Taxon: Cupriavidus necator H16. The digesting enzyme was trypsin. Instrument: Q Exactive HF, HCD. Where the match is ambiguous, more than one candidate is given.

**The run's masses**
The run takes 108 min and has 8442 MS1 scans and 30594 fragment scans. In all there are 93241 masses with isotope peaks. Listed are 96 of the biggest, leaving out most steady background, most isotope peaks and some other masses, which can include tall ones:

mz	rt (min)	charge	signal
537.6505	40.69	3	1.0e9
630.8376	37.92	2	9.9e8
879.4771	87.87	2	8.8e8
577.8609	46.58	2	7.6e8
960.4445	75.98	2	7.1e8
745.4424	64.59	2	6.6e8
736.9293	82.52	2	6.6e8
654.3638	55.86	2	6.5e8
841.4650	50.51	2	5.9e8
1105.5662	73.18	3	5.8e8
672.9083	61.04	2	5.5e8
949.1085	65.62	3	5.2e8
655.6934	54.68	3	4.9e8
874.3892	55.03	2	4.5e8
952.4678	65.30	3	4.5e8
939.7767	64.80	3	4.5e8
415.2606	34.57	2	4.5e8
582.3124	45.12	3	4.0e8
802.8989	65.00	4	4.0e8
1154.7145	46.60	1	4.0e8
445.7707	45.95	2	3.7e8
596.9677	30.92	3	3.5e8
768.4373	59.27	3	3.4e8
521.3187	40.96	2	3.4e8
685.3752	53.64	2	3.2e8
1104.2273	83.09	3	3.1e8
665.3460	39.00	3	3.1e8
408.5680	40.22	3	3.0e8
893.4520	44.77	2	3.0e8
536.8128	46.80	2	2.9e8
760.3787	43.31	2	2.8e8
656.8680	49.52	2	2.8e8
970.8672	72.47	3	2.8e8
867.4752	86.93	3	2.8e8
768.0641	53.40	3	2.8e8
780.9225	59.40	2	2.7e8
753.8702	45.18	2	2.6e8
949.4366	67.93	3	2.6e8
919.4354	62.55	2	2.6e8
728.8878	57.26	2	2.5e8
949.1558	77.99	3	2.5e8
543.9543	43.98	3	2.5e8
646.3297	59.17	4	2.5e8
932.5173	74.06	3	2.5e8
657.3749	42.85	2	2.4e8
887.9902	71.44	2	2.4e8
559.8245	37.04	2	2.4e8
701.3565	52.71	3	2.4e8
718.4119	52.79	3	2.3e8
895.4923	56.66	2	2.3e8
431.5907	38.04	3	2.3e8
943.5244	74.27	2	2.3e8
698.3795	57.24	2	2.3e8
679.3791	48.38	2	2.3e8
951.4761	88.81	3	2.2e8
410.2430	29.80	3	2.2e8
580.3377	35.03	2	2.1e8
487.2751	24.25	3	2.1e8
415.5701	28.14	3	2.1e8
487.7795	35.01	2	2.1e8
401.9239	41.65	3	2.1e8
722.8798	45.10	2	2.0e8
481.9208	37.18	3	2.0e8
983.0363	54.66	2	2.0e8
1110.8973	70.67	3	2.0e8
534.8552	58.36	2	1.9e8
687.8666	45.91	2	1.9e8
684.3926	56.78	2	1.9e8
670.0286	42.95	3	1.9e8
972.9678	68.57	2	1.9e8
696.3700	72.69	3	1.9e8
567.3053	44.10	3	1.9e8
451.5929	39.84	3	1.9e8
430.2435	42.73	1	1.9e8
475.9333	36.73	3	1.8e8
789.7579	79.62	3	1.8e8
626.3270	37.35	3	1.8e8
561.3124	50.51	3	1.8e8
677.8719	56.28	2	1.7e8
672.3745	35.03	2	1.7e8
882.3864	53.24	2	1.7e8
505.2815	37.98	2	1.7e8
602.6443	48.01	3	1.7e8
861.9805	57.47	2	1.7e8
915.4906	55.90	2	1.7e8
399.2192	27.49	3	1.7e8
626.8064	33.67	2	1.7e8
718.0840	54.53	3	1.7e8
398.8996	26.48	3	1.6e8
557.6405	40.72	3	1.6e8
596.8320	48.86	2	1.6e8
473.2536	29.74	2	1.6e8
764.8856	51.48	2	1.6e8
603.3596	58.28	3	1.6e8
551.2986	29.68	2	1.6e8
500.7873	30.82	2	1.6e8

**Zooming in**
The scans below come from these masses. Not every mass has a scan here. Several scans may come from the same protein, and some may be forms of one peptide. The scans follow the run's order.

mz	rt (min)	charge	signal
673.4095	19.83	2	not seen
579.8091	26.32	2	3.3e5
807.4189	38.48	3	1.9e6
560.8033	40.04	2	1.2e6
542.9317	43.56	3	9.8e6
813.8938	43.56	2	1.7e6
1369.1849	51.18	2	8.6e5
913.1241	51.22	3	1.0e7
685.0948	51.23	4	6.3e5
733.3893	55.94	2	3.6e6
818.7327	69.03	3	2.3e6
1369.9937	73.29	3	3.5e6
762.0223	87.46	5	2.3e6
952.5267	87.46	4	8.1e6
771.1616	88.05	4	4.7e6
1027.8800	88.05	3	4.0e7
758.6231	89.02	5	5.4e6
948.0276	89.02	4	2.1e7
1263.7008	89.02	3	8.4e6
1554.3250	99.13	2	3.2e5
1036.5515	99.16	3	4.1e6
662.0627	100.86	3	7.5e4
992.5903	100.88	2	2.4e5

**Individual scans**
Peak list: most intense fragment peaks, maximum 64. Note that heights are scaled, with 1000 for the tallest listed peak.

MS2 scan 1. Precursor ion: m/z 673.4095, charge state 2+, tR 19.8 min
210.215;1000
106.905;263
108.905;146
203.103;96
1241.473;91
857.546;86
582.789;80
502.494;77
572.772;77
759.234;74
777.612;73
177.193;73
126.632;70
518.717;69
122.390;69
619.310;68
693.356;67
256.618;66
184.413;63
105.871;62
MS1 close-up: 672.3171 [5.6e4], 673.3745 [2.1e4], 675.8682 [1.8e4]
Peaks accounted for: none
Top hit: no reliable match

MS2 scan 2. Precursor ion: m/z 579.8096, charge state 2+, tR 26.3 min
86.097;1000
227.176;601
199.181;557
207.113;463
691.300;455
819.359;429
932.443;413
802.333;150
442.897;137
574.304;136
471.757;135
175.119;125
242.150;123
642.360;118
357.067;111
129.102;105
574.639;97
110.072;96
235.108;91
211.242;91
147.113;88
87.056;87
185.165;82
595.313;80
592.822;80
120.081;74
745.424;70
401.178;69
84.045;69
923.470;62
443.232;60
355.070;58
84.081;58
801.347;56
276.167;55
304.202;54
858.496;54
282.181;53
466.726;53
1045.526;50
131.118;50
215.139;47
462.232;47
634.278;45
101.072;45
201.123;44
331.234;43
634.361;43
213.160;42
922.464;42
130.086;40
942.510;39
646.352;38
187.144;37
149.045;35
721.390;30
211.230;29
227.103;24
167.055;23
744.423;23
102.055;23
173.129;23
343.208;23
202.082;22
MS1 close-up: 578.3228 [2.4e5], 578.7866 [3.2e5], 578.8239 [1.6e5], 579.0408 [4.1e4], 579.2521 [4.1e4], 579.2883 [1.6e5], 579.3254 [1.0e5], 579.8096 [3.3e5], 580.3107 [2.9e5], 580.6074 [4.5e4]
Peaks accounted for: 86.097 -> immonium L/I, 227.176 -> b2, 199.181 -> a2, 691.300 -> y6, 819.359 -> y7, 932.443 -> y8, 802.333 -> y7-NH3, 175.119 -> y1, 242.150 -> internal IQ, 87.056 -> immonium N, 401.178 -> y3-H2O, 84.045 -> immonium E-H2O, 801.347 -> y7-H2O, 466.726 -> y8++, 1045.526 -> y9, 634.278 -> y5, 101.072 -> immonium Q, 102.055 -> immonium E
Top hit: ILIQGNTDER
Est. probability: 0.99
Source protein: Peptidoglycan-associated lipoprotein (opcL, Q0K7W6)
Probable co-eluting peptide: SFNSSGM[+15.9949]VAIK/2 at m/z 578.79, with 147.113 -> y1, 235.108 -> b2, 331.234 -> y3, 634.361 -> y6, 721.390 -> y7, 922.464 -> y9

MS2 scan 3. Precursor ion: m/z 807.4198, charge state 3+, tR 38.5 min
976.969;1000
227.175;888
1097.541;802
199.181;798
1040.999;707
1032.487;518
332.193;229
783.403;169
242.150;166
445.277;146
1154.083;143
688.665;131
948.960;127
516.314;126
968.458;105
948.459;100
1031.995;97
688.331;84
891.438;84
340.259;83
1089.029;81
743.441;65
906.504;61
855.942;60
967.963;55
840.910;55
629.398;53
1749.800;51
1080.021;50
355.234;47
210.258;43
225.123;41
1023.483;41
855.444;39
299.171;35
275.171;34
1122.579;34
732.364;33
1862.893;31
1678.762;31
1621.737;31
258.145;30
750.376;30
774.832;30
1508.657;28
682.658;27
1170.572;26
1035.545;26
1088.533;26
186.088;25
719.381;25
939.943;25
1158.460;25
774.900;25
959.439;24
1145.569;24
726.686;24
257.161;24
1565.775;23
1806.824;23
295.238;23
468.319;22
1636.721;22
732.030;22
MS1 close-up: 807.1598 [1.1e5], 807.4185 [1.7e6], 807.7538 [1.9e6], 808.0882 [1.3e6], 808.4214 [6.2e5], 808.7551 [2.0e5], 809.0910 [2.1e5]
Peaks accounted for: 976.969 -> y18++, 227.175 -> b2, 1097.541 -> y20++, 199.181 -> a2, 1040.999 -> y19++, 1032.487 -> y19-NH3++, 332.193 -> y3, 783.403 -> y14++, 242.150 -> internal IQ, 445.277 -> y4, 1154.083 -> y21++, 948.960 -> y17++ isotope, 516.314 -> y5, 968.458 -> y18-NH3++, 948.459 -> y17++, 1031.995 -> y19-H2O++, 891.438 -> y16++, 340.259 -> b3, 1089.029 -> y20-NH3++, 743.441 -> y7, 906.504 -> y8, 967.963 -> y18-H2O++, 840.910 -> y15++, 629.398 -> y6, 355.234 -> internal LIQ, 299.171 -> internal IQG, 275.171 -> y2, 1122.579 -> y10, 732.364 -> y20+++ isotope, 258.145 -> y2-NH3, 1035.545 -> y9, 1088.533 -> y20-H2O++, 186.088 -> internal QG, 939.943 -> y17-NH3++, 1145.569 -> y21-NH3++, 257.161 -> y2-H2O, 468.319 -> b4, 732.030 -> y20+++
Top hit: ILIQGNTDERGTSEYNLALGQK
Est. probability: 0.99
Source protein: Peptidoglycan-associated lipoprotein (opcL, Q0K7W6)

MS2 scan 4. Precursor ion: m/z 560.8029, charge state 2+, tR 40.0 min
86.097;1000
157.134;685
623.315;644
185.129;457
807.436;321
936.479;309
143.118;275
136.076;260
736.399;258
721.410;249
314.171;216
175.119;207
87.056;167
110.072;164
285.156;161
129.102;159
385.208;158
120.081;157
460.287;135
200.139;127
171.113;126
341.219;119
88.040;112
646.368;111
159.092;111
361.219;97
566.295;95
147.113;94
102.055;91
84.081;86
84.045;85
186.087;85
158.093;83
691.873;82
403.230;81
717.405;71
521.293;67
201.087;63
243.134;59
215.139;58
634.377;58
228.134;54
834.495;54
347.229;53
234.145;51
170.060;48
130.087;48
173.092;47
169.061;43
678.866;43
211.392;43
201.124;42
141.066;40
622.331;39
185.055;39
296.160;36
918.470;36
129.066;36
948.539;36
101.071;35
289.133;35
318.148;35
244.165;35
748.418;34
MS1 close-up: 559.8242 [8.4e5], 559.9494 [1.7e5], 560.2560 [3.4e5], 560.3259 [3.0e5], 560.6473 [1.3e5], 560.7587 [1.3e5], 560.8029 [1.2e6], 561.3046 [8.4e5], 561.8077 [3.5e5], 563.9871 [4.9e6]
Peaks accounted for: 86.097 -> immonium L/I, 157.134 -> a2, 623.315 -> y5, 185.129 -> b2, 807.436 -> y7, 936.479 -> y8, 143.118 -> internal LG-CO, 136.076 -> immonium Y, 736.399 -> y6, 314.171 -> b3, 175.119 -> y1, 385.208 -> b4, 171.113 -> internal LG, 566.295 -> y4, 102.055 -> immonium E, 84.045 -> immonium E-H2O, 158.093 -> y1-NH3, 403.230 -> y3, 201.087 -> internal EA, 243.134 -> internal LE, 215.139 -> internal LE-CO, 173.092 -> internal EA-CO, 296.160 -> b3-H2O, 918.470 -> y8-H2O
Top hit: ALEALGYVER
Est. probability: 0.99
Source protein: MarR family transcriptional regulator (H16_B0559, Q0K3R8)

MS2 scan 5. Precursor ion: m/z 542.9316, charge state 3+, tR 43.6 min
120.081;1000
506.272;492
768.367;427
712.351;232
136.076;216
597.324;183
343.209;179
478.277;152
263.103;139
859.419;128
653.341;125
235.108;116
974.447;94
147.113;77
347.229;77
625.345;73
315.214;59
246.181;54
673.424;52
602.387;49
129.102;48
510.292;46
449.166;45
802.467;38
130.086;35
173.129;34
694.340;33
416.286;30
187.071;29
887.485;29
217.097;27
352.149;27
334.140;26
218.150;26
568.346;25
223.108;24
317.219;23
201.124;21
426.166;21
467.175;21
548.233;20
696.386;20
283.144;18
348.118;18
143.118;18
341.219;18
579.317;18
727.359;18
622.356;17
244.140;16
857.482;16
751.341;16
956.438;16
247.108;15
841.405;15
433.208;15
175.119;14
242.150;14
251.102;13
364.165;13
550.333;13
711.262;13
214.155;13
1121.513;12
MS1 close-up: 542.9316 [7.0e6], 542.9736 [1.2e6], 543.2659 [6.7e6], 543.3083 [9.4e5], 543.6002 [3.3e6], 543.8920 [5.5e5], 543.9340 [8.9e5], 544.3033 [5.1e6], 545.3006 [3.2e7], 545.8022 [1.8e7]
Peaks accounted for: 120.081 -> immonium F, 506.272 -> b4, 768.367 -> b6, 712.351 -> y6, 136.076 -> immonium Y, 597.324 -> y5, 343.209 -> b3, 478.277 -> a4, 263.103 -> internal FD, 859.419 -> y7, 653.341 -> b5, 235.108 -> internal FD-CO, 974.447 -> y8, 147.113 -> y1, 347.229 -> y3, 625.345 -> a5, 315.214 -> a3, 246.181 -> y2, 129.102 -> y1-H2O, 510.292 -> y4, 130.086 -> y1-NH3, 173.129 -> internal TV-CO, 694.340 -> y6-H2O, 352.149 -> internal SYT, 334.140 -> internal SYT-H2O, 223.108 -> internal SY-CO, 201.124 -> internal TV, 426.166 -> internal YFD, 467.175 -> internal DSYT, 579.317 -> y5-H2O, 244.140 -> b2, 751.341 -> b6-NH3, 956.438 -> y8-H2O, 841.405 -> y7-H2O, 251.102 -> internal SY, 1121.513 -> y9
Top hit: RSVYFDFDSYTVK
Est. probability: 0.99
Source protein: Peptidoglycan-associated lipoprotein (opcL, Q0K7W6)
Probable co-eluting peptide: QIVLNAGEEASVVVAK/3 at m/z 542.97, with 218.150 -> y2, 242.150 -> b2, 317.219 -> y3, 341.219 -> b3, 416.286 -> y4, 568.346 -> b5, 602.387 -> y6, 673.424 -> y7, 802.467 -> y8

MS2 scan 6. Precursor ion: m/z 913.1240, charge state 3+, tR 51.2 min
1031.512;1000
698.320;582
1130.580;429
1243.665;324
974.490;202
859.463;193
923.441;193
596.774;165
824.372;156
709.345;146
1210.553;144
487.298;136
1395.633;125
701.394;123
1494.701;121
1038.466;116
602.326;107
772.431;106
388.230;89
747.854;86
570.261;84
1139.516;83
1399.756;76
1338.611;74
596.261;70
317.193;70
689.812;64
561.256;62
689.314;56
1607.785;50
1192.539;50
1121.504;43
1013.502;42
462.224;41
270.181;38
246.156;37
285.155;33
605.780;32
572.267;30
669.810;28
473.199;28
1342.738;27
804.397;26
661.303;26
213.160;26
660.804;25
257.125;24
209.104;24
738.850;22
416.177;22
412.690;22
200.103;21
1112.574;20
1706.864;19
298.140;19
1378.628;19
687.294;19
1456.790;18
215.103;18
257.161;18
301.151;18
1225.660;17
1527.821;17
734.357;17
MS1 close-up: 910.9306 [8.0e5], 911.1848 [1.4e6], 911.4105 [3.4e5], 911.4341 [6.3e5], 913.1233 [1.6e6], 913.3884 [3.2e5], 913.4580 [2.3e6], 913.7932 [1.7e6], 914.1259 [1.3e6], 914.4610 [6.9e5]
Peaks accounted for: 1031.512 -> y11, 698.320 -> b13++, 1130.580 -> y12, 1243.665 -> y13, 974.490 -> y10, 859.463 -> y9, 923.441 -> b8, 596.774 -> b11-H2O++, 824.372 -> b7, 709.345 -> b6, 1210.553 -> b11, 487.298 -> y5, 1395.633 -> b13, 701.394 -> y7, 1494.701 -> b14, 1038.466 -> b9, 602.326 -> y6, 772.431 -> y8, 388.230 -> y4, 747.854 -> b14++, 570.261 -> b10++, 1139.516 -> b10, 1399.756 -> y15, 1338.611 -> b12, 596.261 -> b5, 317.193 -> y3, 689.812 -> b13-NH3++, 561.256 -> b10-H2O++, 689.314 -> b13-H2O++, 1607.785 -> b15, 1192.539 -> b11-H2O, 1121.504 -> b10-H2O, 1013.502 -> y11-H2O, 462.224 -> b8++, 270.181 -> internal GVL, 246.156 -> y2, 285.155 -> internal QGV, 605.780 -> b11++, 669.810 -> b12++, 1342.738 -> y14, 804.397 -> b15++, 661.303 -> b12-H2O++ isotope, 213.160 -> internal VL, 660.804 -> b12-H2O++, 257.125 -> internal AQG, 209.104 -> b2, 738.850 -> b14-H2O++, 416.177 -> internal DTAQ, 412.690 -> b7++, 200.103 -> internal AQ, 1112.574 -> y12-H2O, 1706.864 -> b16, 215.103 -> internal DV, 301.151 -> internal TAQ, 1225.660 -> y13-H2O, 1527.821 -> y16
Top hit: HAC[+57.0215]NLLDVDTAQGVLVGDSAVDVAAAR
Est. probability: 0.99
Source protein: Phosphoglycolate phosphatase, chromosomal (cbbZC, P40852)

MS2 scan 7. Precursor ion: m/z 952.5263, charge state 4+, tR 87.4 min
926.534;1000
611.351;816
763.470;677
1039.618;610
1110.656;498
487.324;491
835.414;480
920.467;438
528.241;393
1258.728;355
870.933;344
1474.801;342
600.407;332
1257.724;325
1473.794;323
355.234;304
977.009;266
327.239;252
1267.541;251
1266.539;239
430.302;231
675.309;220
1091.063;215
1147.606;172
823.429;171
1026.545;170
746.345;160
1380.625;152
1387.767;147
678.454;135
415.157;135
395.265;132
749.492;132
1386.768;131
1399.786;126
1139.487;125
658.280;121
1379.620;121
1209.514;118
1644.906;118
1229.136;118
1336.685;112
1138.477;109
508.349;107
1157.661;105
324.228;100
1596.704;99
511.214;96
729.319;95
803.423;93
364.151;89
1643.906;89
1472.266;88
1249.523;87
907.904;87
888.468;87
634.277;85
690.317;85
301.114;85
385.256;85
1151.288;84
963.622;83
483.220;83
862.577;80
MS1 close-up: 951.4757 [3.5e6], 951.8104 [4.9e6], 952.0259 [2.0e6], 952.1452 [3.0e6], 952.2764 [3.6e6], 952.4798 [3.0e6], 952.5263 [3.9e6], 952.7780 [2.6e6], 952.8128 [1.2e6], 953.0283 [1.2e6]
Peaks accounted for: 611.351 -> y5, 835.414 -> y15++, 920.467 -> y17++, 870.933 -> y16++, 355.234 -> b4, 977.009 -> y18++, 327.239 -> a4, 1091.063 -> y20++, 1147.606 -> y21++, 823.429 -> y7, 1026.545 -> y19++, 678.454 -> b7, 395.265 -> internal PLLA, 749.492 -> b8, 1229.136 -> y22++, 1336.685 -> y24++, 508.349 -> internal PLLAL, 324.228 -> internal PLL, 1472.266 -> y27++, 888.468 -> y17-CH4SO++, 385.256 -> y3, 963.622 -> b10, 862.577 -> b9
Top hit: ALAVPLLALTGLSQYLEVLVAGDSIAQM[+15.9949]KPDPEPLR with an M+2 precursor
Est. probability: 0.90
Source protein: Phosphoglycolate phosphatase, chromosomal (cbbZC, P40852) (or a close relative)

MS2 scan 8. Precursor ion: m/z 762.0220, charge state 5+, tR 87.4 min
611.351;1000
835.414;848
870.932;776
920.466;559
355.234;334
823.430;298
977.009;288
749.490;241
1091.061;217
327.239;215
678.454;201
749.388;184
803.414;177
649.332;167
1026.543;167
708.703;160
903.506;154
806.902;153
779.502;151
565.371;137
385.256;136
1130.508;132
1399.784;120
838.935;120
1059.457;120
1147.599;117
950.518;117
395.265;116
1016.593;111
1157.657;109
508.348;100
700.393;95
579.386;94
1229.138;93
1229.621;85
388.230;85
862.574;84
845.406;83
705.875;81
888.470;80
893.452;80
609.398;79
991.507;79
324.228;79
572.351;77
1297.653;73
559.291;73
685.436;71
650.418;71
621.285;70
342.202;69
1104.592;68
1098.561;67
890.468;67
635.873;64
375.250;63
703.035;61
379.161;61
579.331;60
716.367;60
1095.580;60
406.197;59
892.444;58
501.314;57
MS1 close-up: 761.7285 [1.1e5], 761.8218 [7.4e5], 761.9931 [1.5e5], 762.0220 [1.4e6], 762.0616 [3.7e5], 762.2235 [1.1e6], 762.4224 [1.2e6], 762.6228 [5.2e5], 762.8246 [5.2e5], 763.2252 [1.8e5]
Peaks accounted for: 611.351 -> y5, 835.414 -> y15++, 870.932 -> y16++, 920.466 -> y17++, 355.234 -> b4, 823.430 -> y7, 977.009 -> y18++, 749.490 -> b8, 1091.061 -> y20++, 327.239 -> a4, 678.454 -> b7, 749.388 -> y13++, 803.414 -> y15-CH4SO++, 649.332 -> y11++, 1026.543 -> y19++, 806.902 -> y14++, 565.371 -> b6, 385.256 -> y3, 838.935 -> y16-CH4SO++, 1147.599 -> y21++, 395.265 -> internal PLLA, 508.348 -> internal PLLAL, 1229.138 -> y22++, 862.574 -> b9, 705.875 -> y12++, 888.470 -> y17-CH4SO++, 609.398 -> internal PLLALT, 324.228 -> internal PLL, 1297.653 -> y11, 342.202 -> internal LEV, 1098.561 -> y9, 379.161 -> internal SQY, 406.197 -> internal YLE
Top hit: ALAVPLLALTGLSQYLEVLVAGDSIAQM[+15.9949]KPDPEPLR with an M+1 precursor
Est. probability: 0.98
Source protein: Phosphoglycolate phosphatase, chromosomal (cbbZC, P40852) (or a close relative)

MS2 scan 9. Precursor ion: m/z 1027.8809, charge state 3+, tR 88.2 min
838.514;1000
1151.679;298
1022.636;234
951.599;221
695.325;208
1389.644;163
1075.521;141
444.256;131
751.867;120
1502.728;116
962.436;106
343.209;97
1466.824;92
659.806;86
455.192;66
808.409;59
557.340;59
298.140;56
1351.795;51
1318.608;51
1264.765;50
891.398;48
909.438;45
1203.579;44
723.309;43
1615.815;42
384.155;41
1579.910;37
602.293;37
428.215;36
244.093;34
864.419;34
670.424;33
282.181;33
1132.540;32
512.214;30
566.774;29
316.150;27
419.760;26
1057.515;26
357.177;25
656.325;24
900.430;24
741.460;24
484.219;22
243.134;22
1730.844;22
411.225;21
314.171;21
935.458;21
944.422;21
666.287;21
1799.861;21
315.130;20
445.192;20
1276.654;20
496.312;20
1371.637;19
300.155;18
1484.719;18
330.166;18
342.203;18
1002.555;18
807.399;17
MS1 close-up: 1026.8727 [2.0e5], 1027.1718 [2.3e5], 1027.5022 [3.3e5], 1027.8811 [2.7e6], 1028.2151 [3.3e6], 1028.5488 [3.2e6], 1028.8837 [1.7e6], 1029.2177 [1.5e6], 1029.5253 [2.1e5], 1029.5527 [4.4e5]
Peaks accounted for: 838.514 -> y8, 1151.679 -> y11, 1022.636 -> y10, 951.599 -> y9, 1389.644 -> b16, 1075.521 -> b12, 444.256 -> y4, 1502.728 -> b17, 962.436 -> b11, 343.209 -> y3, 1466.824 -> y14, 455.192 -> b4, 557.340 -> y5, 298.140 -> internal LDS-H2O, 1351.795 -> y13, 1318.608 -> b15, 1264.765 -> y12, 891.398 -> b10, 1203.579 -> b14, 723.309 -> b8, 1615.815 -> b18, 384.155 -> b3, 1579.910 -> y15, 244.093 -> internal GAD, 670.424 -> y6, 282.181 -> internal ALP, 1132.540 -> b13, 512.214 -> b5, 316.150 -> internal LDS, 419.760 -> y8++, 1057.515 -> b12-H2O, 357.177 -> internal LGAD, 741.460 -> y7, 484.219 -> a5, 243.134 -> internal LE, 1730.844 -> b19, 411.225 -> internal EALP, 314.171 -> internal LEA, 944.422 -> b11-H2O, 666.287 -> b7, 1799.861 -> b20-H2O, 315.130 -> internal GADA, 445.192 -> internal DSLE, 496.312 -> internal PALLT, 1371.637 -> b16-H2O, 300.155 -> internal DAL, 1484.719 -> b17-H2O, 330.166 -> internal SLE, 342.203 -> internal LLD
Top hit: YGYAGPGGPAALGADALLDSLEALPALLTPAR
Est. probability: 0.99
Source protein: Phosphoglycolate phosphatase, chromosomal (cbbZC, P40852)

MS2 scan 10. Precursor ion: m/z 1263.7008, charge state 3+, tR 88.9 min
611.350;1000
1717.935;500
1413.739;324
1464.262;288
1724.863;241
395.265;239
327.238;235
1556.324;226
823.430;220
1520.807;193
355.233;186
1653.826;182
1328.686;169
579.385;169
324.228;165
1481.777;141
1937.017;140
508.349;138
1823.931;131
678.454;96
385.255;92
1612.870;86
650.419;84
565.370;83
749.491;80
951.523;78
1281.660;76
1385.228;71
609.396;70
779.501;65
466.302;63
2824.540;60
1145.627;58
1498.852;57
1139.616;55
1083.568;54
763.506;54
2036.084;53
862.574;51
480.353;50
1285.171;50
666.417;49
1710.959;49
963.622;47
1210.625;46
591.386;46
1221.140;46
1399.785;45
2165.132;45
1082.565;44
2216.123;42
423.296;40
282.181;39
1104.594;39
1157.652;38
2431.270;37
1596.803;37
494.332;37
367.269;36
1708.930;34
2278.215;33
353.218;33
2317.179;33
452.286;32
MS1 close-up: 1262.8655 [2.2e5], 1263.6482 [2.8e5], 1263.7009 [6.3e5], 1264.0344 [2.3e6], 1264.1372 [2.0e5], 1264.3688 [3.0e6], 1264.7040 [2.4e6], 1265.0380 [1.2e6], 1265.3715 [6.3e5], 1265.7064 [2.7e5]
Peaks accounted for: 611.350 -> y5, 1717.935 -> y32++, 1413.739 -> y26++, 1464.262 -> y27++, 1724.863 -> y16, 395.265 -> internal PLLA, 327.238 -> a4, 1556.324 -> y29++, 823.430 -> y7, 1520.807 -> y28++, 355.233 -> b4, 1653.826 -> y15, 1328.686 -> y24++, 324.228 -> internal PLL, 1481.777 -> y13, 1937.017 -> y18, 508.349 -> internal PLLAL, 1823.931 -> y17, 678.454 -> b7, 385.255 -> y3, 1612.870 -> y30++, 565.370 -> b6, 749.491 -> b8, 951.523 -> y8, 1281.660 -> y11, 1385.228 -> y25++, 609.396 -> internal PLLALT, 1139.616 -> y21++, 1083.568 -> y9 isotope, 2036.084 -> y19, 862.574 -> b9, 1285.171 -> y23++, 963.622 -> b10, 1210.625 -> y10, 1221.140 -> y22++, 2165.132 -> y20, 1082.565 -> y9, 423.296 -> internal VPLL, 1596.803 -> y14, 1708.930 -> y32-H2O++, 2278.215 -> y21, 452.286 -> b5
Top hit: ALAVPLLALTGLSQYLEVLVAGDSIAQMKPDPEPLR
Est. probability: 0.99
Source protein: Phosphoglycolate phosphatase, chromosomal (cbbZC, P40852) (or a close relative)

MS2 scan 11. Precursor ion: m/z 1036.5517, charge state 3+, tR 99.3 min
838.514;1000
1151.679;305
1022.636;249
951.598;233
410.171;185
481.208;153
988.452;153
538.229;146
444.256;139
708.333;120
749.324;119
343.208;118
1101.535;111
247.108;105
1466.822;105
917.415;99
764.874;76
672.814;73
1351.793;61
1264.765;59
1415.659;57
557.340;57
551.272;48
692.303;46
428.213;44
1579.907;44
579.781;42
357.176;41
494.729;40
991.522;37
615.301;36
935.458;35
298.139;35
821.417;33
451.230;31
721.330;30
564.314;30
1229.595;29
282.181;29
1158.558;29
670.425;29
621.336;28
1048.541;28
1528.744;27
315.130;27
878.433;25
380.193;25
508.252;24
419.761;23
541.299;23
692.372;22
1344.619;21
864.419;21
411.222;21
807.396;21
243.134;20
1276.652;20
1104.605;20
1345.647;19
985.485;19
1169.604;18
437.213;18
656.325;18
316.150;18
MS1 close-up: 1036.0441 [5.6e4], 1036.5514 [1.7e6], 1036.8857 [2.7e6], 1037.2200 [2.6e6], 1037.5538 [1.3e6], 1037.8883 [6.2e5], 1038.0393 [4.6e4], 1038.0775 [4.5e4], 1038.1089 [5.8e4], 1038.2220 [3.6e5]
Compared with scan 9, this peptide measures about 26.01 Da heavier. Shared peaks include scan 9's y8++, y9, y10, y11, y12, y13, y14 and y15. Shifted by that mass: that scan's b3 to 410.171, b4 to 481.208, b5 to 538.229, b7 to 692.303, b8 to 749.324.
Peaks accounted for: 838.514 -> y8, 1151.679 -> y11, 1022.636 -> y10, 951.598 -> y9, 410.171 -> b3, 481.208 -> b4, 988.452 -> b11, 538.229 -> b5, 444.256 -> y4, 749.324 -> b8, 343.208 -> y3, 1101.535 -> b12, 247.108 -> b2, 1466.822 -> y14, 917.415 -> b10, 1351.793 -> y13, 1264.765 -> y12, 1415.659 -> b16, 557.340 -> y5, 692.303 -> b7, 1579.907 -> y15, 357.176 -> internal LGAD, 298.139 -> internal LDS-H2O, 451.230 -> internal PGGPAA, 721.330 -> a8, 1229.595 -> b14, 282.181 -> internal ALP, 1158.558 -> b13, 670.425 -> y6, 1528.744 -> b17, 315.130 -> internal GADA, 380.193 -> internal PGGPA, 419.761 -> y8++, 1344.619 -> b15, 411.222 -> internal EALP, 243.134 -> internal LE, 316.150 -> internal LDS
Top hit: [+26.0157]-YGYAGPGGPAALGADALLDSLEALPALLTPAR
Est. probability: 0.85
Source protein: Phosphoglycolate phosphatase, chromosomal (cbbZC, P40852)

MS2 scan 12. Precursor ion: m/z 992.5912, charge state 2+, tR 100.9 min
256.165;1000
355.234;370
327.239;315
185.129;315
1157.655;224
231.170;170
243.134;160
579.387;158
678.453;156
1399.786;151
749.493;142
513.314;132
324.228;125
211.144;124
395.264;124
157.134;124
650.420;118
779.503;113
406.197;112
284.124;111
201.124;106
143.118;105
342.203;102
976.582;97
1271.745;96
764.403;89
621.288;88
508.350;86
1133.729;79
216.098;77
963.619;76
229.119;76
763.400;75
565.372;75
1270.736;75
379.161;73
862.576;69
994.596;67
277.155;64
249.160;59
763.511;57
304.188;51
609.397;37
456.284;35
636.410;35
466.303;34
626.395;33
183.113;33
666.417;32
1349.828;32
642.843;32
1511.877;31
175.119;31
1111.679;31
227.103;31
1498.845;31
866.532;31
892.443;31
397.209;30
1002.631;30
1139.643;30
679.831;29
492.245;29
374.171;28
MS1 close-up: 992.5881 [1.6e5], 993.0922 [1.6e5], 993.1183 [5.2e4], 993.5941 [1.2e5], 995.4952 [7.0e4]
Compared with scan 10, this peptide measures about 1804.91 Da lighter. Recurring here: that scan's b4, b6, b7, b8, b9 and b10. Shifted by that mass: scan 10's y19 to 231.170 (y2 here).
Peaks accounted for: 256.165 -> b3, 355.234 -> b4, 327.239 -> a4, 185.129 -> b2, 231.170 -> y2, 243.134 -> internal LE, 678.453 -> b7, 749.493 -> b8, 324.228 -> internal PLL, 211.144 -> internal PL, 395.264 -> internal PLLA, 157.134 -> a2, 406.197 -> internal YLE, 201.124 -> internal LS, 342.203 -> y3-H2O, 508.350 -> internal PLLAL, 1133.729 -> b12, 216.098 -> internal SQ, 963.619 -> b10, 229.119 -> internal EV, 565.372 -> b6, 379.161 -> internal SQY, 862.576 -> b9, 277.155 -> internal YL, 249.160 -> internal YL-CO, 609.397 -> internal PLLALT, 183.113 -> internal LS-H2O, 1511.877 -> b15, 1002.631 -> b11-H2O, 492.245 -> internal LSQY
Top hit: ALAVPLLALTGLSQYLEVL
Est. probability: 0.99
Source protein: Phosphoglycolate phosphatase, chromosomal (cbbZC, P40852) (or a close relative)

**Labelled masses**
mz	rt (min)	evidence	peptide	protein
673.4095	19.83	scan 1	unassigned	-
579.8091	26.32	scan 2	ILIQGNTDER	opcL
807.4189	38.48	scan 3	ILIQGNTDERGTSEYNLALGQK	opcL
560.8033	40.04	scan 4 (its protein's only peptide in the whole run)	ALEALGYVER	MarR family transcriptional regulator (Q0K3R8) (rests on one peptide)
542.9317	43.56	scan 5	RSVYFDFDSYTVK	opcL
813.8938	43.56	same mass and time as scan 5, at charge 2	RSVYFDFDSYTVK	opcL
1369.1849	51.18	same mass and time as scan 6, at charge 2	HAC[+57.0215]NLLDVDTAQGVLVGDSAVDVAAAR	cbbZC
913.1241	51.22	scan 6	HAC[+57.0215]NLLDVDTAQGVLVGDSAVDVAAAR	cbbZC
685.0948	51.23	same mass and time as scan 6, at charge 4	HAC[+57.0215]NLLDVDTAQGVLVGDSAVDVAAAR	cbbZC
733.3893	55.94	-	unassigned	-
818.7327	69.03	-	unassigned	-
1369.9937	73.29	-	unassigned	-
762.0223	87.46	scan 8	ALAVPLLALTGLSQYLEVLVAGDSIAQM[+15.9949]KPDPEPLR with an M+1 precursor	cbbZC (or a close relative)
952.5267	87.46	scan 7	ALAVPLLALTGLSQYLEVLVAGDSIAQM[+15.9949]KPDPEPLR with an M+2 precursor	cbbZC (or a close relative)
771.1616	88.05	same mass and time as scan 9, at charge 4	YGYAGPGGPAALGADALLDSLEALPALLTPAR	cbbZC
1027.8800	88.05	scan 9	YGYAGPGGPAALGADALLDSLEALPALLTPAR	cbbZC
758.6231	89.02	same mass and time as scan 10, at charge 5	ALAVPLLALTGLSQYLEVLVAGDSIAQMKPDPEPLR	cbbZC (or a close relative)
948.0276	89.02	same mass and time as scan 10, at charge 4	ALAVPLLALTGLSQYLEVLVAGDSIAQMKPDPEPLR	cbbZC (or a close relative)
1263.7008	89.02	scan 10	ALAVPLLALTGLSQYLEVLVAGDSIAQMKPDPEPLR	cbbZC (or a close relative)
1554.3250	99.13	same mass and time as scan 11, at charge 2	[+26.0157]-YGYAGPGGPAALGADALLDSLEALPALLTPAR	cbbZC
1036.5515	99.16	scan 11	[+26.0157]-YGYAGPGGPAALGADALLDSLEALPALLTPAR	cbbZC
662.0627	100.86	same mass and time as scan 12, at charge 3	ALAVPLLALTGLSQYLEVL	cbbZC (or a close relative)
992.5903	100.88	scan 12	ALAVPLLALTGLSQYLEVL	cbbZC (or a close relative)

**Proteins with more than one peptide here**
- Scans 2, 3 and 5: 3 peptides of Peptidoglycan-associated lipoprotein (opcL, Q0K7W6). These scans cover residues 64-76 and 98-119 of its 168 residues.
- Scans 6, 7, 8, 9, 10, 11 and 12: 4 peptides of Phosphoglycolate phosphatase, chromosomal (cbbZC, P40852). These scans cover residues 122-184 and 195-226 of its 231 residues. 2 of the peptides could also come from a close relative.